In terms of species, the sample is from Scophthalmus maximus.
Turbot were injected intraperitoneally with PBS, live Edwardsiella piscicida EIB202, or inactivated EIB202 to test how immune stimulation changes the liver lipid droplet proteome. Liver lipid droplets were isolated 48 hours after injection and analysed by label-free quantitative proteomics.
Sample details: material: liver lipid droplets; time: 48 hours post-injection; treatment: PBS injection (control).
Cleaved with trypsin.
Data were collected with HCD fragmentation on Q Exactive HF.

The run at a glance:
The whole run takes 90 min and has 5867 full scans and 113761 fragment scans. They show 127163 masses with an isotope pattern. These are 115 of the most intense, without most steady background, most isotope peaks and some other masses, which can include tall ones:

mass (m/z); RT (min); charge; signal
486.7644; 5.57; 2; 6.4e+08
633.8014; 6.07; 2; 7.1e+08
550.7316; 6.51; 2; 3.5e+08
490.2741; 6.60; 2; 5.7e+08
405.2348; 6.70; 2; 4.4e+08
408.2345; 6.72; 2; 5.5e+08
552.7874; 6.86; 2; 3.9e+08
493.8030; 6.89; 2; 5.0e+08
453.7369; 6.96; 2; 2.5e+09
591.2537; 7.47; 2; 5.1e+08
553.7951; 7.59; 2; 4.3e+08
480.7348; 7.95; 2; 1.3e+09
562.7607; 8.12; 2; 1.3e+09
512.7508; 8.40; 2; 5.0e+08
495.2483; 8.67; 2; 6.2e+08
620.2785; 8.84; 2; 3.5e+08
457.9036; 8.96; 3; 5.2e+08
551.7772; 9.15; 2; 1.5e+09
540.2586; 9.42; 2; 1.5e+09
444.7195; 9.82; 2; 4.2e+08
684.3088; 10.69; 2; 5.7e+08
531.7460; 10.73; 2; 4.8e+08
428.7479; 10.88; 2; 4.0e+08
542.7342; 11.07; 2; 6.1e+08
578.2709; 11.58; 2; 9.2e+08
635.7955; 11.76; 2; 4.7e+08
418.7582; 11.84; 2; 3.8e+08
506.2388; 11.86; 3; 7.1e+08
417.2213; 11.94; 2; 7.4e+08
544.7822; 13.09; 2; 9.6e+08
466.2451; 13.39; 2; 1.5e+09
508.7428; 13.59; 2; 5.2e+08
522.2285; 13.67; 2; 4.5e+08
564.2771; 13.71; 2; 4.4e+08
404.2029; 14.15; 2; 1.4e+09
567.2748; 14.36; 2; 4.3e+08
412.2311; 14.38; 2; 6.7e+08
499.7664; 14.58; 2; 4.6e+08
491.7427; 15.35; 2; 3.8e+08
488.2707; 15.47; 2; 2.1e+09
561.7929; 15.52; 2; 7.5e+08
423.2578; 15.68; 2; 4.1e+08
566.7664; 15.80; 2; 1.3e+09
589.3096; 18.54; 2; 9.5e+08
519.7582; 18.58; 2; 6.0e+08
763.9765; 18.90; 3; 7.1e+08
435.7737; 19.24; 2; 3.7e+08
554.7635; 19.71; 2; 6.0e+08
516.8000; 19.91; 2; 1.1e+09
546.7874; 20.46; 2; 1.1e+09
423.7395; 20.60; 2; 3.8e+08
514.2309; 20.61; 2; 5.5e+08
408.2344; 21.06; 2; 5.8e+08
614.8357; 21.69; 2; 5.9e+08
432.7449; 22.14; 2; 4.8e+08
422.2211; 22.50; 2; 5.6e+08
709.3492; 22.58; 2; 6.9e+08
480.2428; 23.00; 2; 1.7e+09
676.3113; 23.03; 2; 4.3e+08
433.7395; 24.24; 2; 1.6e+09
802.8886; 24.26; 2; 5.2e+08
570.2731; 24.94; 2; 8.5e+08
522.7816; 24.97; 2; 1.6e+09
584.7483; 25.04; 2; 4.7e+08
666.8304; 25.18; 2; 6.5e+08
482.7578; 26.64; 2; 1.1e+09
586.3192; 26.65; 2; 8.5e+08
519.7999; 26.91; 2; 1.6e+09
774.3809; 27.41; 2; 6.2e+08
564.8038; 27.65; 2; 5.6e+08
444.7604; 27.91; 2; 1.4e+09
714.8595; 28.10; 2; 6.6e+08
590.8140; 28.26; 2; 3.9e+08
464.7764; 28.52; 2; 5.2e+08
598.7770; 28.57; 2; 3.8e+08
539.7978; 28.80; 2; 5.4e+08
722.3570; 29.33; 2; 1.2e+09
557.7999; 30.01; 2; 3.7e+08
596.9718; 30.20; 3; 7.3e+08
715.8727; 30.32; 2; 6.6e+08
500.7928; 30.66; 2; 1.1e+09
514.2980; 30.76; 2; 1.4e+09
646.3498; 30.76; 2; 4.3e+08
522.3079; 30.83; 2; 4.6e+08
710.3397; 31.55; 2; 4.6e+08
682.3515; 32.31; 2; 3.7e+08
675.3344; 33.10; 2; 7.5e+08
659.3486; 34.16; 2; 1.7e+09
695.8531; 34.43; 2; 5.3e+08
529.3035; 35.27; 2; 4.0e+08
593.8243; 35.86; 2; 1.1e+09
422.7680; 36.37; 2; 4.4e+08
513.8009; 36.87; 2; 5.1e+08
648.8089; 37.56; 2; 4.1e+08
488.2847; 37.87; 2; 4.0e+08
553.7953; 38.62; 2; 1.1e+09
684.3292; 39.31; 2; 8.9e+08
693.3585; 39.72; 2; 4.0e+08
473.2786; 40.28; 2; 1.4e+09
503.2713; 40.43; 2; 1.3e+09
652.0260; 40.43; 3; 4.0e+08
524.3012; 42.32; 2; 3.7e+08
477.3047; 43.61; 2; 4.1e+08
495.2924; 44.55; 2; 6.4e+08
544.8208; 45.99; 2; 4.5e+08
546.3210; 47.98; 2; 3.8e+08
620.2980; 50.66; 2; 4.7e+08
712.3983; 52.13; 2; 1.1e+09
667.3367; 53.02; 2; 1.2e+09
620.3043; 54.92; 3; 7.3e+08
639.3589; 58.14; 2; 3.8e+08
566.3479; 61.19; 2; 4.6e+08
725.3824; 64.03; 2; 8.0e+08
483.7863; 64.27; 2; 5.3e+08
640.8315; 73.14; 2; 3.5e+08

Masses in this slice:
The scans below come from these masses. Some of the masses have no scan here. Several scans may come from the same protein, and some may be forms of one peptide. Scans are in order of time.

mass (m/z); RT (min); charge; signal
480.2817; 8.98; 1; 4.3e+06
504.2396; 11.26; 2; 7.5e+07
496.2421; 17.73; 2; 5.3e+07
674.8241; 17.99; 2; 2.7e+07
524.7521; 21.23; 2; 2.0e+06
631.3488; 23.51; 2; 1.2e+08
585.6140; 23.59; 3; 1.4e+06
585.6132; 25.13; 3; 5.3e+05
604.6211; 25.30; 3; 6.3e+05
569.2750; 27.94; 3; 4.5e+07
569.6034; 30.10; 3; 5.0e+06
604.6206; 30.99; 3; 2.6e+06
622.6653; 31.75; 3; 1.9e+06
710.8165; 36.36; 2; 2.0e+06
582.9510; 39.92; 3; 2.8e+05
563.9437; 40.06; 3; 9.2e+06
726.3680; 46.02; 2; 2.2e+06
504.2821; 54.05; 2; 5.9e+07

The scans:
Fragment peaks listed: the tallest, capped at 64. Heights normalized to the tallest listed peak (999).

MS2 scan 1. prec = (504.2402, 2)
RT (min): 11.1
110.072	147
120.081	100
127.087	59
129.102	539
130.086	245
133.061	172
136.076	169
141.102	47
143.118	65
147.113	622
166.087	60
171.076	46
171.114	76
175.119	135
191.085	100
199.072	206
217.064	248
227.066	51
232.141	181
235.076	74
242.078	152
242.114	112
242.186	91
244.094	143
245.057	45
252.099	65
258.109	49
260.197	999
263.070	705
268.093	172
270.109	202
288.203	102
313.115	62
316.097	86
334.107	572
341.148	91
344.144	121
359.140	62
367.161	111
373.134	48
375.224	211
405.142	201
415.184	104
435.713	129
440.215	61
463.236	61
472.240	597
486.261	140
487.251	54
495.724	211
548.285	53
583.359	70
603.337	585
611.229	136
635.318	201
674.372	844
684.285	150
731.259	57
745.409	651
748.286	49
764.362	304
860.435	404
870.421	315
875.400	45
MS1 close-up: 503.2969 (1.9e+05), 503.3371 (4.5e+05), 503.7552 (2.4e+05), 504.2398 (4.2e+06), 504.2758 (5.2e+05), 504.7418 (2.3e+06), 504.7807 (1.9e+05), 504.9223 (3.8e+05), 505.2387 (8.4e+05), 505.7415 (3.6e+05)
Matches:
1. M(ox)DAAVEDLK | firm, 99%
Source protein: glutathione transferase (SMAX5B_019321, A0A2U9BWF8)
Peak annotations: {"260.197": "y2", "674.372": "y6", "263.070": "b2", "745.409": "y7", "147.113": "y1", "472.240": "prec-CH4SO++", "603.337": "y5", "334.107": "b3", "129.102": "y1-H2O", "860.435": "y8", "130.086": "y1-NH3", "495.724": "prec-NH3++", "375.224": "y3", "199.072": "b2-CH4SO", "270.109": "b3-CH4SO", "405.142": "b4", "684.285": "b7-CH4SO", "486.261": "y4-H2O", "344.144": "internal VED", "415.184": "internal AVED", "341.148": "b4-CH4SO", "242.186": "y2-H2O", "316.097": "b3-H2O", "171.114": "internal AV", "235.076": "a2", "143.118": "internal AV-CO", "440.215": "b5-CH4SO", "748.286": "b7", "258.109": "internal DAA", "245.057": "b2-H2O"}

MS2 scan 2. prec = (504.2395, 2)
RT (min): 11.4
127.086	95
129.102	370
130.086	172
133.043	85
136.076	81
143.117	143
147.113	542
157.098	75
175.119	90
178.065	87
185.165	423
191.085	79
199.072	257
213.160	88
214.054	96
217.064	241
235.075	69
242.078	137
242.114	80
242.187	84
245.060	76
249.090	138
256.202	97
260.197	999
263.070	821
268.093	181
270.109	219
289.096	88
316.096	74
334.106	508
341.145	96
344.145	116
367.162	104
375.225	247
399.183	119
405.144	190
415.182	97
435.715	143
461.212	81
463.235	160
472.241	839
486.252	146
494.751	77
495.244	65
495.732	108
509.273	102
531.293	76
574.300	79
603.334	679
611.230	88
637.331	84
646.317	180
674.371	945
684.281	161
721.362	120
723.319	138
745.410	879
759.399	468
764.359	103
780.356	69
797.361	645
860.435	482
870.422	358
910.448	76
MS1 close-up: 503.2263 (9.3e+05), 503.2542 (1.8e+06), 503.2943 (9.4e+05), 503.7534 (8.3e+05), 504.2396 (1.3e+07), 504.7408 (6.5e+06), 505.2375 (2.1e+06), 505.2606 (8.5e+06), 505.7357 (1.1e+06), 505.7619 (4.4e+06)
Same precursor as scan 1 and at about the same time. The peaks in common include scan 1's b4, y1, y2, y3, y5, y6, y7 and y8.
Matches:
1. M(ox)DAAVEDLK | firm, 99%
Source protein: glutathione transferase (SMAX5B_019321, A0A2U9BWF8)
Peak annotations: {"260.197": "y2", "674.371": "y6", "745.410": "y7", "472.241": "prec-CH4SO++", "263.070": "b2", "603.334": "y5", "147.113": "y1", "334.106": "b3", "860.435": "y8", "129.102": "y1-H2O", "199.072": "b2-CH4SO", "375.225": "y3", "270.109": "b3-CH4SO", "405.144": "b4", "130.086": "y1-NH3", "684.281": "b7-CH4SO", "486.252": "y4-H2O", "344.145": "internal VED", "415.182": "internal AVED", "341.145": "b4-CH4SO", "242.187": "y2-H2O", "245.060": "b2-H2O", "316.096": "b3-H2O", "235.075": "a2"}

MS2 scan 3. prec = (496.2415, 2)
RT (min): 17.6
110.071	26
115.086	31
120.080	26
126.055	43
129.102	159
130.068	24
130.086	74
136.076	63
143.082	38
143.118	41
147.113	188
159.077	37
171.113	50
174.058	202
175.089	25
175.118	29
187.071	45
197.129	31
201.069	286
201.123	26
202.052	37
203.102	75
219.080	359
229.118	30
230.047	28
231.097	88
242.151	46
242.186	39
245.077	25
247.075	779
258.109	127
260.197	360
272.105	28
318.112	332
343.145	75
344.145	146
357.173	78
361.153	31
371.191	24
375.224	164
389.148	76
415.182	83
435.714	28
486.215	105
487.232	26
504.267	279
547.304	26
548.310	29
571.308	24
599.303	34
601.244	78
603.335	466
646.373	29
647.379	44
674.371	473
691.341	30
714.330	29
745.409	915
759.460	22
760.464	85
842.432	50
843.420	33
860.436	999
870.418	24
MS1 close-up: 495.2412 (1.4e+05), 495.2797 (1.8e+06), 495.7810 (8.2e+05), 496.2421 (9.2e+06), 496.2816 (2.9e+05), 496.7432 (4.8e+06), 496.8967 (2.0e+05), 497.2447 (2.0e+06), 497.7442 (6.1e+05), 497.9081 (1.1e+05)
Compared with scan 2, this peptide measures about 16.00 Da lighter. The peaks in common include that scan's y1, y2, y3, y5, y6, y7 and y8. Moved by the same mass: scan 2's b2 to 247.075, b3 to 318.112, b4 to 389.148.
Matches:
1. MDAAVEDLK | firm, 99%
Source protein: glutathione transferase (SMAX5B_019321, A0A2U9BWF8)
Peak annotations: {"860.436": "y8", "745.409": "y7", "247.075": "b2", "674.371": "y6", "603.335": "y5", "260.197": "y2", "219.080": "a2", "318.112": "b3", "504.267": "y4", "147.113": "y1", "375.224": "y3", "129.102": "y1-H2O", "344.145": "internal VED", "258.109": "internal DAA", "415.182": "internal AVED", "389.148": "b4", "130.086": "y1-NH3", "171.113": "internal AV", "842.432": "y8-H2O", "242.151": "internal AAV", "187.071": "internal DA", "143.118": "internal AV-CO", "242.186": "y2-H2O", "143.082": "internal AA", "159.077": "internal DA-CO", "361.153": "a4", "115.086": "internal AA-CO", "229.118": "internal VE", "201.123": "internal VE-CO", "487.232": "prec-H2O++", "245.077": "internal ED", "371.191": "internal AAVE"}

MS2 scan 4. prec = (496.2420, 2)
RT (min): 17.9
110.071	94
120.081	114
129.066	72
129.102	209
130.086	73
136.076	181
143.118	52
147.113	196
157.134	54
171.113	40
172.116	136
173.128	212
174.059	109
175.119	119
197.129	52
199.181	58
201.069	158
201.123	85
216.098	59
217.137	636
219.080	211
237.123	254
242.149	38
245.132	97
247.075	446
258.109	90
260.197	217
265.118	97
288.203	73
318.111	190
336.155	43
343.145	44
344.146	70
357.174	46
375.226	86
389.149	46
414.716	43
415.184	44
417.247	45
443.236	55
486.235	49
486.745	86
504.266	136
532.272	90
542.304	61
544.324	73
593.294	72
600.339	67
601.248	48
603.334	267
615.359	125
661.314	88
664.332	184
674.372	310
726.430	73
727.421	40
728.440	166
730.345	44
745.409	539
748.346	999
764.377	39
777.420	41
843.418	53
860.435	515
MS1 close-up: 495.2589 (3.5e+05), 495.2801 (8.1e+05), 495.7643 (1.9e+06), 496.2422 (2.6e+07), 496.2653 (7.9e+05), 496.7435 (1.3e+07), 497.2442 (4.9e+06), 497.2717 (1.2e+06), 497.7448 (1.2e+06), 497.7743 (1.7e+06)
Same precursor as scan 3 and at about the same time. Shared peaks include that scan's y1, y2, y3, y4, y5, y6, y7 and y8.
Matches:
1. MDAAVEDLK | firm, 99%
Source protein: glutathione transferase (SMAX5B_019321, A0A2U9BWF8)
Peak annotations: {"745.409": "y7", "860.435": "y8", "247.075": "b2", "674.372": "y6", "603.334": "y5", "260.197": "y2", "219.080": "a2", "129.102": "y1-H2O", "147.113": "y1", "318.111": "b3", "504.266": "y4", "258.109": "internal DAA", "375.226": "y3", "130.086": "y1-NH3", "344.146": "internal VED", "389.149": "b4", "357.174": "internal DAAV", "415.184": "internal AVED", "242.149": "internal AAV"}
Probably mixed in: MLSEDELR [z=2] - y1 175.119, b2 245.132, y2 288.203, y3 417.247, y4 532.272, y5 661.314, y6 748.346

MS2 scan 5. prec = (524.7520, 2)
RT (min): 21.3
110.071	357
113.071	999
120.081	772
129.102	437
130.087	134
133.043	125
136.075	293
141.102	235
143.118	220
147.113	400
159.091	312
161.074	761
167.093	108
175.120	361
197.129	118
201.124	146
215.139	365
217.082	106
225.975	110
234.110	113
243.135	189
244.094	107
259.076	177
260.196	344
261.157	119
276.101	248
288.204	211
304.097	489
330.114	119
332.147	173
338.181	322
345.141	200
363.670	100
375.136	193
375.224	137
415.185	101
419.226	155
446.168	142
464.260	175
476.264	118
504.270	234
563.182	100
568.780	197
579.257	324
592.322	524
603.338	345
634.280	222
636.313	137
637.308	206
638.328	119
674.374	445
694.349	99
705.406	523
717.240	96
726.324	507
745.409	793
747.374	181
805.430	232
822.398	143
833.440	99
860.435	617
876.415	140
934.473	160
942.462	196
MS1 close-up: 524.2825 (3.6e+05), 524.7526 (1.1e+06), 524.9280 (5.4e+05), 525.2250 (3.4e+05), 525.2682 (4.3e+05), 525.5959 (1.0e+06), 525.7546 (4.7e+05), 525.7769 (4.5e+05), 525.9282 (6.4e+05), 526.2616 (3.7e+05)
Compared with scan 4, the neutral mass is about 57.02 Da heavier. Shared peaks include that scan's y1, y2, y3, y4, y5, y6, y7 and y8. Shifted by that mass: that scan's b2 to 304.097, b3 to 375.136, b4 to 446.168.
Matches:
1. (cam)-MDAAVEDLK | good, 90%
Source protein: glutathione transferase (SMAX5B_019321, A0A2U9BWF8)
Peak annotations: {"745.409": "y7", "161.074": "a1", "860.435": "y8", "304.097": "b2", "674.374": "y6", "129.102": "y1-H2O", "147.113": "y1", "603.338": "y5", "260.196": "y2", "276.101": "a2", "504.270": "y4", "375.136": "b3", "446.168": "b4", "375.224": "y3", "130.087": "y1-NH3", "415.185": "internal AVED"}

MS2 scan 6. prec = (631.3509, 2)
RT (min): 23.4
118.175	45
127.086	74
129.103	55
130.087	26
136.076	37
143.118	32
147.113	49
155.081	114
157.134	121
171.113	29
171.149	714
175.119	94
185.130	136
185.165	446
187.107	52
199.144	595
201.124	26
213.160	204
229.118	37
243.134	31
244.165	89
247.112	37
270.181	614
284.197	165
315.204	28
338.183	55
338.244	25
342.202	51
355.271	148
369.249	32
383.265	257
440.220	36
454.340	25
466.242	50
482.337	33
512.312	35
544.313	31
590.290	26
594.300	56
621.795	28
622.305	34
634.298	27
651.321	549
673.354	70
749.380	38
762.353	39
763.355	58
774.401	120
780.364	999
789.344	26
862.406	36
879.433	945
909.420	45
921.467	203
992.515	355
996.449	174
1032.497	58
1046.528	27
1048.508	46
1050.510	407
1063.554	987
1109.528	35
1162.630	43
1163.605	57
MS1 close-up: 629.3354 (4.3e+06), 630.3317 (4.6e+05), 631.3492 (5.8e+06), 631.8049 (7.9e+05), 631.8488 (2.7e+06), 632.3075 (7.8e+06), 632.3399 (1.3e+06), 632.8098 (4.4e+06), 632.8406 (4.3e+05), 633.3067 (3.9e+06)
Matches:
1. VVALVEGQQYR | firm, 99%
Source protein: glutathione transferase (SMAX5B_019321, A0A2U9BWF8)
Peak annotations: {"780.364": "y6", "1063.554": "y9", "879.433": "y7", "171.149": "a2", "270.181": "b3", "199.144": "b2", "651.321": "y5", "185.165": "internal LV-CO", "992.515": "y8", "383.265": "b4", "213.160": "internal LV", "284.197": "internal VAL", "355.271": "a4", "185.130": "internal AL", "157.134": "internal AL-CO", "175.119": "y1", "594.300": "y4", "338.183": "y2", "342.202": "internal LVE", "466.242": "y3", "1162.630": "y10", "762.353": "y6-H2O", "229.118": "internal VE", "136.076": "immonium Y", "440.220": "y7++", "862.406": "y7-NH3", "482.337": "b5", "143.118": "internal VA-CO", "171.113": "internal VA", "634.298": "y5-NH3", "1046.528": "y9-NH3", "201.124": "internal VE-CO", "454.340": "a5"}

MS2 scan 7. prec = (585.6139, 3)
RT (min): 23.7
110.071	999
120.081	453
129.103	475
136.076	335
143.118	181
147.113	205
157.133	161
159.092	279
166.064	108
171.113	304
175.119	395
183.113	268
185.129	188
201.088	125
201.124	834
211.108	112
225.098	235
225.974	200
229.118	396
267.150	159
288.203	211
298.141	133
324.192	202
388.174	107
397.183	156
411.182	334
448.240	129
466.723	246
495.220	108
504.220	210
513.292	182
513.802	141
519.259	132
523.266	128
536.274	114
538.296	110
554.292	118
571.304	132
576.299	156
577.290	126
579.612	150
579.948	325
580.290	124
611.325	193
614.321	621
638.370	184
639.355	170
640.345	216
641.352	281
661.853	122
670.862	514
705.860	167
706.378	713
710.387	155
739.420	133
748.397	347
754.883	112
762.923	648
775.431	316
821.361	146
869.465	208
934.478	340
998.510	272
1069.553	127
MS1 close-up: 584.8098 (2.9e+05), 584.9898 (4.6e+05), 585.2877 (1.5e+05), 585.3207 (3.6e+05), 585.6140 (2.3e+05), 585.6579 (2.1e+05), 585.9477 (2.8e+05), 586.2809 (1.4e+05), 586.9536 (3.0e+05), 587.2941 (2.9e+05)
Matches:
1. HSSSVADHWYPAELR | good, 90%
Source protein: glutathione transferase (SMAX5B_019321, A0A2U9BWF8)
Peak annotations: {"110.071": "immonium H", "175.119": "y1", "748.397": "y6", "934.478": "y7", "136.076": "immonium Y", "411.182": "b8++", "159.092": "immonium W", "225.098": "b2", "288.203": "y2", "504.220": "b9++", "579.612": "prec-H2O+++", "821.361": "b8", "298.141": "internal PAE", "536.274": "y8++", "495.220": "b9-H2O++"}

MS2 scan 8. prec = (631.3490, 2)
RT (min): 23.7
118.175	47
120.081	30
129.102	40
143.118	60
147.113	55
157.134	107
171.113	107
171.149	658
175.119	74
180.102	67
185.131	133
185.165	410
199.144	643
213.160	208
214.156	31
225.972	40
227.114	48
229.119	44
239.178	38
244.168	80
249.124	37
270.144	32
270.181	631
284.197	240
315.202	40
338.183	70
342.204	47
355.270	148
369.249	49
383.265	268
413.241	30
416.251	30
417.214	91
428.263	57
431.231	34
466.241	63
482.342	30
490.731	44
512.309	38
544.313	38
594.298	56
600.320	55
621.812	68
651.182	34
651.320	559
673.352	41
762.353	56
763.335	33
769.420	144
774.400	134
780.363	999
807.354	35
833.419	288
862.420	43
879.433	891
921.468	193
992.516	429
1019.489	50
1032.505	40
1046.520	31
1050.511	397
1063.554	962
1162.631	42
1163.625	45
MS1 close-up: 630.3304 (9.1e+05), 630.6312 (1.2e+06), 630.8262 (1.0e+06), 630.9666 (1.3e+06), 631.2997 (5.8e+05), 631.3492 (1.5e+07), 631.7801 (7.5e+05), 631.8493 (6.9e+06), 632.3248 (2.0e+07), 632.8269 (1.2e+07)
Same precursor as scan 6 and at about the same time. Recurring here: scan 6's y3, y4, y5, y6, y7, y8, y9 and y10.
Matches:
1. VVALVEGQQYR | firm, 99%
Source protein: glutathione transferase (SMAX5B_019321, A0A2U9BWF8)
Peak annotations: {"780.363": "y6", "1063.554": "y9", "879.433": "y7", "171.149": "a2", "199.144": "b2", "270.181": "b3", "651.320": "y5", "992.516": "y8", "185.165": "internal LV-CO", "383.265": "b4", "284.197": "internal VAL", "213.160": "internal LV", "355.270": "a4", "171.113": "internal VA", "175.119": "y1", "338.183": "y2", "466.241": "y3", "143.118": "internal VA-CO", "594.298": "y4", "762.353": "y6-H2O", "342.204": "internal LVE", "1163.625": "y10 isotope", "229.119": "internal VE", "1162.631": "y10", "763.335": "y6-NH3", "1046.520": "y9-NH3", "413.241": "internal ALVE"}

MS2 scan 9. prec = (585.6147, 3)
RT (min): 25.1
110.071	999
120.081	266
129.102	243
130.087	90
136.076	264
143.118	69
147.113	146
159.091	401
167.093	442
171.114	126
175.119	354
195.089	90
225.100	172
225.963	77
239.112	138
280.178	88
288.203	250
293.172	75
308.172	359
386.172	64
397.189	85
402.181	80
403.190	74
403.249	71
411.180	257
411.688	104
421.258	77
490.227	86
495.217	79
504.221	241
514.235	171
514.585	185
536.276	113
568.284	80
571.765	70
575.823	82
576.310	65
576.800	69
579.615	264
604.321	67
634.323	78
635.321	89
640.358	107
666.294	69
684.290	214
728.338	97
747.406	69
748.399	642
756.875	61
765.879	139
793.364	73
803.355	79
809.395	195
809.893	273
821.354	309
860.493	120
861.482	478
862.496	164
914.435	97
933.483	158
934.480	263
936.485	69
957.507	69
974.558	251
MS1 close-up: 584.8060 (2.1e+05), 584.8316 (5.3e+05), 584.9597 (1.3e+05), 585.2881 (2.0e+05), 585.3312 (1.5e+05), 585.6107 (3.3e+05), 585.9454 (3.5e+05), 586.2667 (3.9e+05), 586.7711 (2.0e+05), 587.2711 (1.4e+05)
Same precursor as scan 7. Recurring here: that scan's b8, b8++, b9++, y1, y2, y6, y7 and y8++.
Matches:
1. HSSSVADHWYPAELR | firm, 99%
Source protein: glutathione transferase (SMAX5B_019321, A0A2U9BWF8)
Peak annotations: {"110.071": "immonium H", "748.399": "y6", "159.091": "immonium W", "175.119": "y1", "821.354": "b8", "809.893": "y14++ isotope", "136.076": "immonium Y", "579.615": "prec-H2O+++", "934.480": "y7", "411.180": "b8++", "288.203": "y2", "504.221": "b9++", "684.290": "b7", "809.395": "y14++", "225.100": "b2", "765.879": "y13++", "171.114": "internal VA", "536.276": "y8++", "402.181": "b8-H2O++", "495.217": "b9-H2O++", "803.355": "b8-H2O", "293.172": "y5++", "793.364": "a8", "143.118": "internal VA-CO", "666.294": "b7-H2O", "756.875": "y13-H2O++"}

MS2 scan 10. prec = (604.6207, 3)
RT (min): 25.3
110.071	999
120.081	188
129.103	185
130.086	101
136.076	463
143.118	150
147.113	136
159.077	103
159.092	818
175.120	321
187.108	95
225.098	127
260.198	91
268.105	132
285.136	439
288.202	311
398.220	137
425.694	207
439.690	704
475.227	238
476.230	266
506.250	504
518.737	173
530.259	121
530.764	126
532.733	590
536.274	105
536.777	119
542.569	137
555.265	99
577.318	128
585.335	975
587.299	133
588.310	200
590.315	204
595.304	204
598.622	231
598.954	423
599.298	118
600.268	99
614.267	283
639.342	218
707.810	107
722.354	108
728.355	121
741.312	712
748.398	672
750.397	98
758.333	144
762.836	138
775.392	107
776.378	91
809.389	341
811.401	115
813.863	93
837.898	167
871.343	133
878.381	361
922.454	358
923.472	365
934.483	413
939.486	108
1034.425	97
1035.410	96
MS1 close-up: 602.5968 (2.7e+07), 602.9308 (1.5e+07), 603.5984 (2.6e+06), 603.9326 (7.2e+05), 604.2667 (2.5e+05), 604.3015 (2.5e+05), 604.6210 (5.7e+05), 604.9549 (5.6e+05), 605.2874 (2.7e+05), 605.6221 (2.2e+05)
Matches:
1. (cam)-HSSSVADHWYPAELR | speculative, 25%
2. H(cam)SSSVADHWYPAELR | speculative, 15%
3. HSSSVAD(cam)HWYPAELR | speculative, 10%
Source protein: glutathione transferase (SMAX5B_019321, A0A2U9BWF8), if the peptide is right
Peak annotations under the best match: {"110.071": "immonium H", "585.335": "y5", "159.092": "immonium W", "741.312": "b7", "439.690": "b8++", "748.398": "y6", "532.733": "b9++", "136.076": "immonium Y", "598.954": "prec-NH3+++", "934.483": "y7", "878.381": "b8", "809.389": "y14++", "175.120": "y1", "288.202": "y2", "614.267": "b10++", "598.622": "prec-H2O+++", "762.836": "b13++", "536.777": "y8++ isotope", "722.354": "y12++", "536.274": "y8++", "187.108": "internal SV"}

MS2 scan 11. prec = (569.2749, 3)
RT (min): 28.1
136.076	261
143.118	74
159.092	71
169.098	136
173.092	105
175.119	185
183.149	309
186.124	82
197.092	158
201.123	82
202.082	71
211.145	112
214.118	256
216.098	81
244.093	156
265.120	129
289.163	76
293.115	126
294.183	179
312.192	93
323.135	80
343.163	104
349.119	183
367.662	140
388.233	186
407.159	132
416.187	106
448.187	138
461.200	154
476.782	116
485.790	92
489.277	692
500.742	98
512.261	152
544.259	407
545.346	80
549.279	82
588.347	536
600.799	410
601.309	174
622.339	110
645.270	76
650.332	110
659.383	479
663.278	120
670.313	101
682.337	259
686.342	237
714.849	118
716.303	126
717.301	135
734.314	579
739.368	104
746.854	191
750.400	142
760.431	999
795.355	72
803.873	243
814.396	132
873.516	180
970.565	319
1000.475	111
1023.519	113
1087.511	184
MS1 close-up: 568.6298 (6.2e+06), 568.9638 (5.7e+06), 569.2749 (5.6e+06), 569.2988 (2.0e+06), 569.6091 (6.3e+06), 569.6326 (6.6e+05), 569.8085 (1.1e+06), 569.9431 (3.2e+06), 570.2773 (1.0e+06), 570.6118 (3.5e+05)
Matches:
1. VNEYLSWQHM(ox)NLR | firm, 99%
Source protein: glutathione transferase (SMAX5B_019321, A0A2U9BWF8)
Peak annotations: {"600.799": "y9++", "544.259": "y8++", "136.076": "immonium Y", "682.337": "y10++", "214.118": "b2", "803.873": "y12++", "686.342": "y5", "746.854": "y11++", "175.119": "y1", "1087.511": "y8", "197.092": "b2-NH3", "512.261": "y8-CH4SO++", "750.400": "y6-CH4SO", "407.159": "internal NEY", "814.396": "y6", "714.849": "y11-CH4SO++", "1000.475": "y7", "622.339": "y5-CH4SO", "650.332": "y10-CH4SO++", "343.163": "b3", "500.742": "y7++", "186.124": "a2", "549.279": "y4", "795.355": "y12-NH3++", "159.092": "immonium W"}

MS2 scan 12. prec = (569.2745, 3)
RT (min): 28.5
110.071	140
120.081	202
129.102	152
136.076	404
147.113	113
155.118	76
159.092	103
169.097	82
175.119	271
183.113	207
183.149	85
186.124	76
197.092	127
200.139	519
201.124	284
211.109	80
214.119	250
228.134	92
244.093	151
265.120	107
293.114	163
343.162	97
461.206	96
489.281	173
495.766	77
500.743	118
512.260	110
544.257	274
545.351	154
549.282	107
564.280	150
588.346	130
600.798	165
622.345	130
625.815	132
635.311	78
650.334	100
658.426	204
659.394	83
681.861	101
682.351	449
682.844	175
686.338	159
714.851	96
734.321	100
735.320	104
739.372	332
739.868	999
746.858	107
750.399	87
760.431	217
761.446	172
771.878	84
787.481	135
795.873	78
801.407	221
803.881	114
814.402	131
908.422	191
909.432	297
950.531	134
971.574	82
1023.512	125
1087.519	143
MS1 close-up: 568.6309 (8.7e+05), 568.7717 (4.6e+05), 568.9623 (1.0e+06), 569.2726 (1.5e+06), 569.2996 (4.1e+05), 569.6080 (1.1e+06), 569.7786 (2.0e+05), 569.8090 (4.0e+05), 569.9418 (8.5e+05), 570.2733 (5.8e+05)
Same precursor as scan 11 and at about the same time. Recurring here: that scan's y5, y6, y7++, y8, y8++, y9++, y11++ and y12++.
Matches:
1. VNEYLSWQHM(ox)NLR | firm, 99%
Source protein: glutathione transferase (SMAX5B_019321, A0A2U9BWF8)
Peak annotations: {"136.076": "immonium Y", "544.257": "y8++", "175.119": "y1", "214.119": "b2", "600.798": "y9++", "686.338": "y5", "1087.519": "y8", "110.071": "immonium H", "814.402": "y6", "622.345": "y5-CH4SO", "197.092": "b2-NH3", "1023.512": "y8-CH4SO", "500.743": "y7++", "803.881": "y12++", "512.260": "y8-CH4SO++", "549.282": "y4", "746.858": "y11++", "159.092": "immonium W", "343.162": "b3", "714.851": "y11-CH4SO++", "750.399": "y6-CH4SO", "771.878": "y12-CH4SO++", "186.124": "a2"}

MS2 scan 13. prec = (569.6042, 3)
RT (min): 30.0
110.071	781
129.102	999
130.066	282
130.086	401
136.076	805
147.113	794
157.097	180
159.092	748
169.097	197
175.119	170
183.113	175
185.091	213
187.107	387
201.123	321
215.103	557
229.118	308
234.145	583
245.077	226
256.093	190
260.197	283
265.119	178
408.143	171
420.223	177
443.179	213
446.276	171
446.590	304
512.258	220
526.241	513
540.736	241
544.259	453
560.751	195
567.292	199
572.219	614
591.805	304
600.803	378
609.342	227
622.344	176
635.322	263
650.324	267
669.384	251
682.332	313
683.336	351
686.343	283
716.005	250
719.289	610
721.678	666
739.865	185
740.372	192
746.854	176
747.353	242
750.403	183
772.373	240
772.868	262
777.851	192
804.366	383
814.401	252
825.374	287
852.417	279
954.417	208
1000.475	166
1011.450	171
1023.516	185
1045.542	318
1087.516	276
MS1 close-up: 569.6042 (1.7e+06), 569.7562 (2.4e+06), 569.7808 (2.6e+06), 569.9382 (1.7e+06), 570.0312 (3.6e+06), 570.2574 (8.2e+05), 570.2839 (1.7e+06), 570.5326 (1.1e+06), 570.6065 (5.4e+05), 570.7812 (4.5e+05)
Against scan 11, the neutral mass is about 0.99 Da heavier. Shared peaks include scan 11's y5, y6, y7, y8, y8++, y9++, y10++ and y11++. Shifted by that mass, divided by the ion's charge: scan 11's b2 to 215.103, y12++ to 804.366.
Matches:
1. VN(deam)EYLSWQHM(ox)NLR | firm, 99%
Source protein: glutathione transferase (SMAX5B_019321, A0A2U9BWF8)
Peak annotations: {"136.076": "immonium Y", "110.071": "immonium H", "159.092": "immonium W", "215.103": "b2", "544.259": "y8++", "187.107": "a2", "804.366": "y12++", "600.803": "y9++", "682.332": "y10++", "591.805": "y9-H2O++", "686.343": "y5", "1087.516": "y8", "772.868": "y12-CH4SO++ isotope", "814.401": "y6", "747.353": "y11++ isotope", "772.373": "y12-CH4SO++", "512.258": "y8-CH4SO++", "1023.516": "y8-CH4SO", "750.403": "y6-CH4SO", "746.854": "y11++", "622.344": "y5-CH4SO", "408.143": "internal N(deam)EY", "175.119": "y1", "1000.475": "y7"}

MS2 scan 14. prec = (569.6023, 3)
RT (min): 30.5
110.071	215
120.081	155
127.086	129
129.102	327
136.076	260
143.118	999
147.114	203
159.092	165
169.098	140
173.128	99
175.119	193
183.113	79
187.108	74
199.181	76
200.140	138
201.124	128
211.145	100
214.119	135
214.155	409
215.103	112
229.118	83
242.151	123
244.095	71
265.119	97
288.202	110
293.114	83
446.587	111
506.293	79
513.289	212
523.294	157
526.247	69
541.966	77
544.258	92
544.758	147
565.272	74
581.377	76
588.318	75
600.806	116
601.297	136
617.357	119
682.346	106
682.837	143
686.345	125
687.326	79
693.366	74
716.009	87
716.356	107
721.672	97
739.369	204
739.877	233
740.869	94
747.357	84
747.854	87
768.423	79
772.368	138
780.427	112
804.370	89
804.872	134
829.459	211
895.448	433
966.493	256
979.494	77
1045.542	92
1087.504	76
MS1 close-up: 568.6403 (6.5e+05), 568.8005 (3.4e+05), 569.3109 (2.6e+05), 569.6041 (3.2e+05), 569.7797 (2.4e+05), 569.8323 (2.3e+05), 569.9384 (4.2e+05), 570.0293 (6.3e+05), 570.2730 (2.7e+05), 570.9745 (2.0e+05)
Matches:
1. VN(deam)EYLSWQHM(ox)NLR | tentative, 45%
2. VNEYLSWQHM(ox)N(deam)LR | speculative, 25%
Source protein: glutathione transferase (SMAX5B_019321, A0A2U9BWF8), if the peptide is right
Peak annotations under the best match: {"136.076": "immonium Y", "110.071": "immonium H", "175.119": "y1", "159.092": "immonium W", "772.368": "y12-CH4SO++", "804.872": "y12++ isotope", "686.345": "y5", "600.806": "y9++", "215.103": "b2", "288.202": "y2", "544.258": "y8++", "804.370": "y12++", "1087.504": "y8", "187.108": "a2"}

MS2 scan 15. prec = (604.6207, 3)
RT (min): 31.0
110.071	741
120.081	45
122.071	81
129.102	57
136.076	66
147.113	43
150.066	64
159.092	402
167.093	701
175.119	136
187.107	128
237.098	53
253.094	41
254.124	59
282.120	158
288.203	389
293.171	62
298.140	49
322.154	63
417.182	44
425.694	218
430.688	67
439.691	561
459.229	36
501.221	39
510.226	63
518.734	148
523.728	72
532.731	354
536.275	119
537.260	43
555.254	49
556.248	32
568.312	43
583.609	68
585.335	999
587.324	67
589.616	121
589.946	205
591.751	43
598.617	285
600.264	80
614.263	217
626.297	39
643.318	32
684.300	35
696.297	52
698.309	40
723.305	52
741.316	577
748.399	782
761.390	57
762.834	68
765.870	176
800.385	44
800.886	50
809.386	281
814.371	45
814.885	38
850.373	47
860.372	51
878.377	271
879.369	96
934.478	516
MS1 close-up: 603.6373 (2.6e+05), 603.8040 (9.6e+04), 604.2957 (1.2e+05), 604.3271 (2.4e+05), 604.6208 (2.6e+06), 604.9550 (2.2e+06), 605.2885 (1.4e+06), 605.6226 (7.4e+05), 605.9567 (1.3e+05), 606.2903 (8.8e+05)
Compared with scan 9, this peptide measures about 57.02 Da heavier. The peaks in common include scan 9's y1, y2, y5++, y6, y7, y8++, y13++ and y14++. Moved by the same mass, divided by the ion's charge: that scan's b2 to 282.120, b7 to 741.316, b8 to 878.377, b8++ to 439.691, b9++ to 532.731.
Matches:
1. H(cam)SSSVADHWYPAELR | fair, 75%
2. (cam)-HSSSVADHWYPAELR | speculative, 10%
Source protein: glutathione transferase (SMAX5B_019321, A0A2U9BWF8)
Peak annotations under the best match: {"585.335": "y5", "748.399": "y6", "110.071": "immonium H", "167.093": "a1", "741.316": "b7", "439.691": "b8++", "934.478": "y7", "159.092": "immonium W", "288.203": "y2", "532.731": "b9++", "598.617": "prec-H2O+++", "809.386": "y14++", "878.377": "b8", "614.263": "b10++", "765.870": "y13++", "282.120": "b2", "175.119": "y1", "187.107": "internal SV", "536.275": "y8++", "523.728": "b9-H2O++", "762.834": "b13++", "430.688": "b8-H2O++", "136.076": "immonium Y", "293.171": "y5++", "254.124": "a2", "723.305": "b7-H2O", "860.372": "b8-H2O", "800.886": "y14-H2O++ isotope", "555.254": "b5", "298.140": "internal PAE", "800.385": "y14-H2O++", "568.312": "y5-NH3", "253.094": "internal DH", "698.309": "b12++", "459.229": "y7-NH3++"}

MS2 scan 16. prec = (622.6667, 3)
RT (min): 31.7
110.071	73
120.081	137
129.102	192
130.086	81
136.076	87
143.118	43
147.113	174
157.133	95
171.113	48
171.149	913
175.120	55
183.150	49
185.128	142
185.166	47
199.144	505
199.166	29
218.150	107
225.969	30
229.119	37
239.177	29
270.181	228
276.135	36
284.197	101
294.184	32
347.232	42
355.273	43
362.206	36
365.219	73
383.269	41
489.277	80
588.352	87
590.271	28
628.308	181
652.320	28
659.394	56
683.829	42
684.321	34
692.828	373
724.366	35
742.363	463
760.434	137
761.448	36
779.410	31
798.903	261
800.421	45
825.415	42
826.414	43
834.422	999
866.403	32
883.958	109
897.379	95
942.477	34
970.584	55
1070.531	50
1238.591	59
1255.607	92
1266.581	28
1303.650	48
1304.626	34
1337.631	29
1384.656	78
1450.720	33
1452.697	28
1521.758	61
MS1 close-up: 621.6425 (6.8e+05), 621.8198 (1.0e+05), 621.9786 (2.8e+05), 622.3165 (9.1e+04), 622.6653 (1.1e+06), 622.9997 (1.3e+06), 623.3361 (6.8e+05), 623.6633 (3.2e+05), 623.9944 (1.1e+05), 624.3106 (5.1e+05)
Against scan 6, the neutral mass is about 604.29 Da heavier. The peaks in common include that scan's b2, b3 and b4. Moved by the same mass: that scan's y1 to 779.410 (y6 here), y2 to 942.477 (y7 here), y3 to 1070.531 (y8 here), y5 to 1255.607 (y10 here), y6 to 1384.656 (y11 here).
Matches:
1. VVALVEGQQYREEFAK | firm, 99%
Source protein: glutathione transferase (SMAX5B_019321, A0A2U9BWF8)
Peak annotations: {"834.422": "y14++", "171.149": "a2", "199.144": "b2", "742.363": "y12++", "692.828": "y11++", "798.903": "y13++", "270.181": "b3", "129.102": "y1-H2O", "628.308": "y10++", "147.113": "y1", "185.128": "internal AL", "120.081": "immonium F", "883.958": "y15++", "218.150": "y2", "284.197": "internal VAL", "157.133": "internal AL-CO", "1255.607": "y10", "136.076": "immonium Y", "130.086": "y1-NH3", "1384.656": "y11", "365.219": "y3", "1238.591": "y10-NH3", "1070.531": "y8", "171.113": "internal VA", "143.118": "internal VA-CO", "355.273": "a4", "683.829": "y11-H2O++", "825.415": "y14-H2O++", "383.269": "b4", "229.119": "internal VE", "684.321": "y11-NH3++", "942.477": "y7", "779.410": "y6"}

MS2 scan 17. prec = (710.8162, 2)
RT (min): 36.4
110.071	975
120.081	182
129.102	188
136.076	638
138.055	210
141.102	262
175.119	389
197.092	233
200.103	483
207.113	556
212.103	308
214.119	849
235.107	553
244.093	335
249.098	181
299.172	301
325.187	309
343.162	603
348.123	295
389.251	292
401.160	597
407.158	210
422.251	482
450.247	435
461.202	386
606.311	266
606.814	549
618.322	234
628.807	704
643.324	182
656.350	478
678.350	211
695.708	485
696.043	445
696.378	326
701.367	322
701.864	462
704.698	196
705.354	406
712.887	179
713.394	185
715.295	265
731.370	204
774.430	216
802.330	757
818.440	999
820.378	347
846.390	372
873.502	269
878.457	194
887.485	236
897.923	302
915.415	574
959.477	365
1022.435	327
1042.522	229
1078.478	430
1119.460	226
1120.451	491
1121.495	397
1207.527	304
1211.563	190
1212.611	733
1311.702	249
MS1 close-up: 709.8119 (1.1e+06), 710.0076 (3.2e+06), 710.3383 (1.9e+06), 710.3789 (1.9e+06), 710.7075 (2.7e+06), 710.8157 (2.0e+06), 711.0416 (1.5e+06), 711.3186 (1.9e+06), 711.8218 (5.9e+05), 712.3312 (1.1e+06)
Against scan 12, this peptide measures about 285.18 Da lighter. Shared peaks include scan 12's b2 and b3. Moved by the same mass: that scan's y5 to 401.160 (y3 here), y8 to 802.330 (y6 here).
Matches:
1. VNEYLSWQHMN | firm, 99%
Source protein: glutathione transferase (SMAX5B_019321, A0A2U9BWF8)
Peak annotations: {"110.071": "immonium H", "214.119": "b2", "802.330": "y6", "136.076": "immonium Y", "343.162": "b3", "401.160": "y3", "915.415": "y7", "1078.478": "y8", "1207.527": "y9", "715.295": "y5", "197.092": "b2-NH3", "407.158": "internal NEY"}

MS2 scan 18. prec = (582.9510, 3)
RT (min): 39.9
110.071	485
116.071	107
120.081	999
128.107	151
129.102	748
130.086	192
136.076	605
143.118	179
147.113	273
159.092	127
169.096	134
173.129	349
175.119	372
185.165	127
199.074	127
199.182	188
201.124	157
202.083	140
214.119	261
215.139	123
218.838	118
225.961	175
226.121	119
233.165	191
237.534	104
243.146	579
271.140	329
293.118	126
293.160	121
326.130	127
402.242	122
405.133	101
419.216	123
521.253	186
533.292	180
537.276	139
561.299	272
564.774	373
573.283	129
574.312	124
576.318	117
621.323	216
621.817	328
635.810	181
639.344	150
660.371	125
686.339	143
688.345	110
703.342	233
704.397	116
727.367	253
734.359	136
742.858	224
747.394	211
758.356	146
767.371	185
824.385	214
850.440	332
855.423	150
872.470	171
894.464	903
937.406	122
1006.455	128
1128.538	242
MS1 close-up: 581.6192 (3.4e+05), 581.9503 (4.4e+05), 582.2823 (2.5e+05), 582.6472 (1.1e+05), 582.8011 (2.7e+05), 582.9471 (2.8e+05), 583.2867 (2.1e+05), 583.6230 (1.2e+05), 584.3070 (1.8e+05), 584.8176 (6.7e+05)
Compared with scan 11, the neutral mass is about 41.03 Da heavier. Shared peaks include scan 11's b2 and y1. Moved by the same mass, divided by the ion's charge: that scan's y5 to 727.367, y6 to 855.423, y7++ to 521.253, y8 to 1128.538, y8++ to 564.774.
Matches:
1. VNEYLSWQH(cam)MNLR | fair, 75%
Source protein: glutathione transferase (SMAX5B_019321, A0A2U9BWF8), if the peptide is right
Peak annotations: {"136.076": "immonium Y", "110.071": "immonium H", "564.774": "y8++", "175.119": "y1", "214.119": "b2", "727.367": "y5", "1128.538": "y8", "621.323": "y9++", "824.385": "y12++", "521.253": "y7++", "767.371": "y11++", "533.292": "y4", "855.423": "y6", "758.356": "y11-H2O++", "326.130": "b3-NH3", "159.092": "immonium W", "402.242": "y3"}

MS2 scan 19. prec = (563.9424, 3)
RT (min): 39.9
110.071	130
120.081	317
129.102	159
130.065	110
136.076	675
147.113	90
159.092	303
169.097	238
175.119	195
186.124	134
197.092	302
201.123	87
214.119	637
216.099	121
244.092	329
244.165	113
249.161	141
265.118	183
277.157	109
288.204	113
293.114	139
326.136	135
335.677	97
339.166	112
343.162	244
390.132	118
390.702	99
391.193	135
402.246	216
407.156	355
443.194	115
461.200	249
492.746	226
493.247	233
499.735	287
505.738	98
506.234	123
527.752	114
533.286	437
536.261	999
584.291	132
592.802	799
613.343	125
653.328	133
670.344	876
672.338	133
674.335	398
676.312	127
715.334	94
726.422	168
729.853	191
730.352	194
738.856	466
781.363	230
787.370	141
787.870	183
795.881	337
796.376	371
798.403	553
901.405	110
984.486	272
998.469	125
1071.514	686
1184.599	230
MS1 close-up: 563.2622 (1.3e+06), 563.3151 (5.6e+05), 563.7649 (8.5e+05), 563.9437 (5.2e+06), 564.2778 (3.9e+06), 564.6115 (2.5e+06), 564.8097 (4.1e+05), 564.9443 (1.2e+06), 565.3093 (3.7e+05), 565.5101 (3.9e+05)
Compared with scan 12, this peptide measures about 16.00 Da lighter. The peaks in common include scan 12's b2, b3 and y1. Shifted by that mass, divided by the ion's charge: scan 12's y4 to 533.286, y5 to 670.344, y6 to 798.403, y7++ to 492.746, y8 to 1071.514.
Matches:
1. VNEYLSWQHMNLR | firm, 99%
Source protein: glutathione transferase (SMAX5B_019321, A0A2U9BWF8)
Peak annotations: {"536.261": "y8++", "670.344": "y5", "592.802": "y9++", "1071.514": "y8", "136.076": "immonium Y", "214.119": "b2", "798.403": "y6", "738.856": "y11++", "533.286": "y4", "674.335": "y10++", "796.376": "y12++ isotope", "407.156": "internal NEY", "795.881": "y12++", "244.092": "internal NE", "159.092": "immonium W", "197.092": "b2-NH3", "984.486": "y7", "343.162": "b3", "493.247": "y7++ isotope", "1184.599": "y9", "492.746": "y7++", "402.246": "y3", "175.119": "y1", "730.352": "y11-H2O++ isotope", "729.853": "y11-H2O++", "787.870": "y12-NH3++ isotope", "265.118": "internal EY-CO", "249.161": "internal YL-CO", "787.370": "y12-NH3++", "293.114": "internal EY", "326.136": "b3-NH3", "391.193": "y6-NH3++", "186.124": "a2", "584.291": "y9-NH3++", "110.071": "immonium H", "216.099": "internal NE-CO", "527.752": "y8-NH3++", "288.204": "y2", "277.157": "internal YL", "335.677": "y5++", "201.123": "internal LS"}

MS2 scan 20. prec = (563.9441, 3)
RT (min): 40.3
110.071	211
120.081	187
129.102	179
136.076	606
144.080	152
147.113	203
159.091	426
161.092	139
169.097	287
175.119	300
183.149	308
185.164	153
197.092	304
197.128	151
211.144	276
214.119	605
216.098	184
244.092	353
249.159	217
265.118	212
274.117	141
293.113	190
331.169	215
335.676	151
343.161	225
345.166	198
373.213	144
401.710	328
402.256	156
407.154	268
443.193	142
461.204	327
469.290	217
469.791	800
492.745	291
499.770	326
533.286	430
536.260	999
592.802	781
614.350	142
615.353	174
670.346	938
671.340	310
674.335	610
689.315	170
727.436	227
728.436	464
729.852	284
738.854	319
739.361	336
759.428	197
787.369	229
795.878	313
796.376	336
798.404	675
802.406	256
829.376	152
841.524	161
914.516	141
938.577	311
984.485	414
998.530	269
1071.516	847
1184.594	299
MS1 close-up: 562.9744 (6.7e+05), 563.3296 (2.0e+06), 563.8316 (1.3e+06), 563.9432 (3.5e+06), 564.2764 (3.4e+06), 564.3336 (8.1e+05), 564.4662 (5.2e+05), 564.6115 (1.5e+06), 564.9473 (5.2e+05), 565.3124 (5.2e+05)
The same precursor as scan 19 and at about the same time. The peaks in common include scan 19's y7++, y8, y8++, y9, y9++, y10++, y11++ and y12++.
Matches:
1. VNEYLSWQHMNLR | firm, 99%
Source protein: glutathione transferase (SMAX5B_019321, A0A2U9BWF8)
Peak annotations: {"536.260": "y8++", "670.346": "y5", "1071.516": "y8", "592.802": "y9++", "798.404": "y6", "674.335": "y10++", "136.076": "immonium Y", "214.119": "b2", "533.286": "y4", "159.091": "immonium W", "984.485": "y7", "244.092": "internal NE", "739.361": "y11++ isotope", "796.376": "y12++ isotope", "738.854": "y11++", "795.878": "y12++", "197.092": "b2-NH3", "175.119": "y1", "1184.594": "y9", "492.745": "y7++", "729.852": "y11-H2O++", "407.154": "internal NEY", "787.369": "y12-NH3++", "343.161": "b3", "265.118": "internal EY-CO", "110.071": "immonium H", "293.113": "internal EY", "216.098": "internal NE-CO", "689.315": "b6-NH3", "335.676": "y5++", "274.117": "internal SW"}

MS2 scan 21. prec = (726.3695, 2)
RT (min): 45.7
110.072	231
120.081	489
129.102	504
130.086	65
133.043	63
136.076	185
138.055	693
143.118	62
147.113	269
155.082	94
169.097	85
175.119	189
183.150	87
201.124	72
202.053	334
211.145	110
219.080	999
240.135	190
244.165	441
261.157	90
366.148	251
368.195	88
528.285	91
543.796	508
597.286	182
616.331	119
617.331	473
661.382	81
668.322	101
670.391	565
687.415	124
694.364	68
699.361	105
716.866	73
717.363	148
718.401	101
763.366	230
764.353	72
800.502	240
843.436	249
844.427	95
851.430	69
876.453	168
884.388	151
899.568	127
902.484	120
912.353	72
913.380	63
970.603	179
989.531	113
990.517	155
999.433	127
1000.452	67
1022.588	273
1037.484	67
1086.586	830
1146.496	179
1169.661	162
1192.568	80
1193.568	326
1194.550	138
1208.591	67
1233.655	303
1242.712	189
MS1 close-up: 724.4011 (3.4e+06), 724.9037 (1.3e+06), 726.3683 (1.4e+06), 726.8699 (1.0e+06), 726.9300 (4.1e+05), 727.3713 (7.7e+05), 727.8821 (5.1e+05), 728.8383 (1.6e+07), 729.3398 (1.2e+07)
Matches:
1. AM(ox)FPLIM(ox)GSEVPK | firm, 99%
Source protein: glutathione transferase (SMAX5B_019321, A0A2U9BWF8)
Peak annotations: {"219.080": "b2", "1086.586": "y10", "543.796": "y10++", "129.102": "y1-H2O", "120.081": "immonium F", "617.331": "y11++", "244.165": "y2", "1233.655": "y11", "1022.588": "y10-CH4SO", "147.113": "y1", "366.148": "b3", "763.366": "y7", "876.453": "y8", "1169.661": "y11-CH4SO", "717.363": "prec-H2O++", "616.331": "y6", "989.531": "y9", "211.145": "internal PL", "155.082": "b2-CH4SO", "528.285": "internal PLIM(ox)G", "183.150": "internal PL-CO", "694.364": "prec-CH4SO++", "130.086": "y1-NH3"}

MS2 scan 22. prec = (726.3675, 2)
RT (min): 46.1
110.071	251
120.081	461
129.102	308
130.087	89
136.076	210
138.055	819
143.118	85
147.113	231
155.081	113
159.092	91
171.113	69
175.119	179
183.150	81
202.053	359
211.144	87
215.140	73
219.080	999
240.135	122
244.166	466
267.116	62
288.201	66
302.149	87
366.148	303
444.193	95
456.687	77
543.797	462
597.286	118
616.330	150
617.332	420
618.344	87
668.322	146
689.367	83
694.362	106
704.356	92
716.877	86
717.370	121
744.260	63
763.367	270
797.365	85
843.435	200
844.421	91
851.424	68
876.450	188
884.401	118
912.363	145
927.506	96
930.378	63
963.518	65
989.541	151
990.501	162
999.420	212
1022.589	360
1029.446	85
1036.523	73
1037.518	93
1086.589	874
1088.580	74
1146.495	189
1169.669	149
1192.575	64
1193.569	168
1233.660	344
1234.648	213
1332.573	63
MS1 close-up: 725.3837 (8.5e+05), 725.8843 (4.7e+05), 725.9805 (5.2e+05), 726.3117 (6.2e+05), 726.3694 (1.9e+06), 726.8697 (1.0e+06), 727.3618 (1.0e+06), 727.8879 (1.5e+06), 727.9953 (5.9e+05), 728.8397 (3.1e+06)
The same precursor as scan 21 and at about the same time. The peaks in common include that scan's y6, y7, y8, y9, y10, y10++, y11 and y11++.
Matches:
1. AM(ox)FPLIM(ox)GSEVPK | firm, 99%
Source protein: glutathione transferase (SMAX5B_019321, A0A2U9BWF8)
Peak annotations: {"219.080": "b2", "1086.589": "y10", "244.166": "y2", "543.797": "y10++", "120.081": "immonium F", "617.332": "y11++", "1022.589": "y10-CH4SO", "1233.660": "y11", "129.102": "y1-H2O", "366.148": "b3", "763.367": "y7", "147.113": "y1", "876.450": "y8", "989.541": "y9", "616.330": "y6", "155.081": "b2-CH4SO", "130.087": "y1-NH3", "211.144": "internal PL", "302.149": "b3-CH4SO", "689.367": "b6", "183.150": "internal PL-CO"}

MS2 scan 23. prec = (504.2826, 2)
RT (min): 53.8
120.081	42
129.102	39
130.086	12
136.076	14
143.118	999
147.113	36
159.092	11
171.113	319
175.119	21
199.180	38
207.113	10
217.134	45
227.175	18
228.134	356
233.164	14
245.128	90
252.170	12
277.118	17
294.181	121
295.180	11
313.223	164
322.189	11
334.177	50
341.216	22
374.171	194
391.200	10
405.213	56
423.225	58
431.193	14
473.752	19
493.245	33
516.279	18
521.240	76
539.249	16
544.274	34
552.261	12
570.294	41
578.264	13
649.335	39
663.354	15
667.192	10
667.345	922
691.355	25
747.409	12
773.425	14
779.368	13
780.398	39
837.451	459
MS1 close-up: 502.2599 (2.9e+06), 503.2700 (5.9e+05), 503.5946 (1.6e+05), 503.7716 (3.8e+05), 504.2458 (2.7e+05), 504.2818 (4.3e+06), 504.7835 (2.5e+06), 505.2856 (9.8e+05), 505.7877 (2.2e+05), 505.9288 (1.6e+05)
Matches:
1. AVGIPFEFK | firm, 99%
Source protein: glutathione transferase (SMAX5B_019321, A0A2U9BWF8)
Peak annotations: {"143.118": "a2", "667.345": "y5", "837.451": "y7", "228.134": "b3", "171.113": "b2", "374.171": "internal PFE", "313.223": "a4", "294.181": "y2", "245.128": "internal PF", "521.240": "internal PFEF", "423.225": "y3", "405.213": "y3-H2O", "334.177": "y5++", "217.134": "internal PF-CO", "120.081": "immonium F", "570.294": "y4", "649.335": "y5-H2O", "129.102": "y1-H2O", "147.113": "y1", "341.216": "b4", "277.118": "internal FE", "130.086": "y1-NH3"}

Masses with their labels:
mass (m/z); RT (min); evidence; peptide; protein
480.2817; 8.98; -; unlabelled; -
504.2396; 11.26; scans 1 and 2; M(ox)DAAVEDLK; glutathione transferase (A0A2U9BWF8)
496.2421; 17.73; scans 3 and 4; MDAAVEDLK; glutathione transferase (A0A2U9BWF8)
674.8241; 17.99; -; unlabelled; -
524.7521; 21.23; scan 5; (cam)-MDAAVEDLK; glutathione transferase (A0A2U9BWF8)
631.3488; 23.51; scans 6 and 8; VVALVEGQQYR; glutathione transferase (A0A2U9BWF8)
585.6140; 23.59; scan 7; HSSSVADHWYPAELR; glutathione transferase (A0A2U9BWF8)
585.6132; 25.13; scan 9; HSSSVADHWYPAELR; glutathione transferase (A0A2U9BWF8)
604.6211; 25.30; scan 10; (cam)-HSSSVADHWYPAELR (only a guess); glutathione transferase (A0A2U9BWF8), if the peptide is right
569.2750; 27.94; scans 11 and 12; VNEYLSWQHM(ox)NLR; glutathione transferase (A0A2U9BWF8)
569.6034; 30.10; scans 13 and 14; VN(deam)EYLSWQHM(ox)NLR; glutathione transferase (A0A2U9BWF8)
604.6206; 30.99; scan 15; H(cam)SSSVADHWYPAELR (site uncertain); glutathione transferase (A0A2U9BWF8)
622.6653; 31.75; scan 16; VVALVEGQQYREEFAK; glutathione transferase (A0A2U9BWF8)
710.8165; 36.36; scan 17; VNEYLSWQHMN; glutathione transferase (A0A2U9BWF8)
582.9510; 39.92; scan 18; VNEYLSWQH(cam)MNLR (uncertain); glutathione transferase (A0A2U9BWF8), if the peptide is right
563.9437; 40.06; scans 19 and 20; VNEYLSWQHMNLR; glutathione transferase (A0A2U9BWF8)
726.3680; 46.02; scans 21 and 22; AM(ox)FPLIM(ox)GSEVPK; glutathione transferase (A0A2U9BWF8)
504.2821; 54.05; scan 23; AVGIPFEFK; glutathione transferase (A0A2U9BWF8)

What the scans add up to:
- Scans 1, 2, 3, 4, 5, 6, 7, 8, 9, 11, 12, 13, 15, 16, 17, 19, 20, 21, 22 and 23: 8 peptides of glutathione transferase (SMAX5B_019321, A0A2U9BWF8). These scans cover residues 246-270, 301-315, 320-332, 343-355 and 358-366 of its 467 residues. Scans 10, 14 and 18 may belong here too.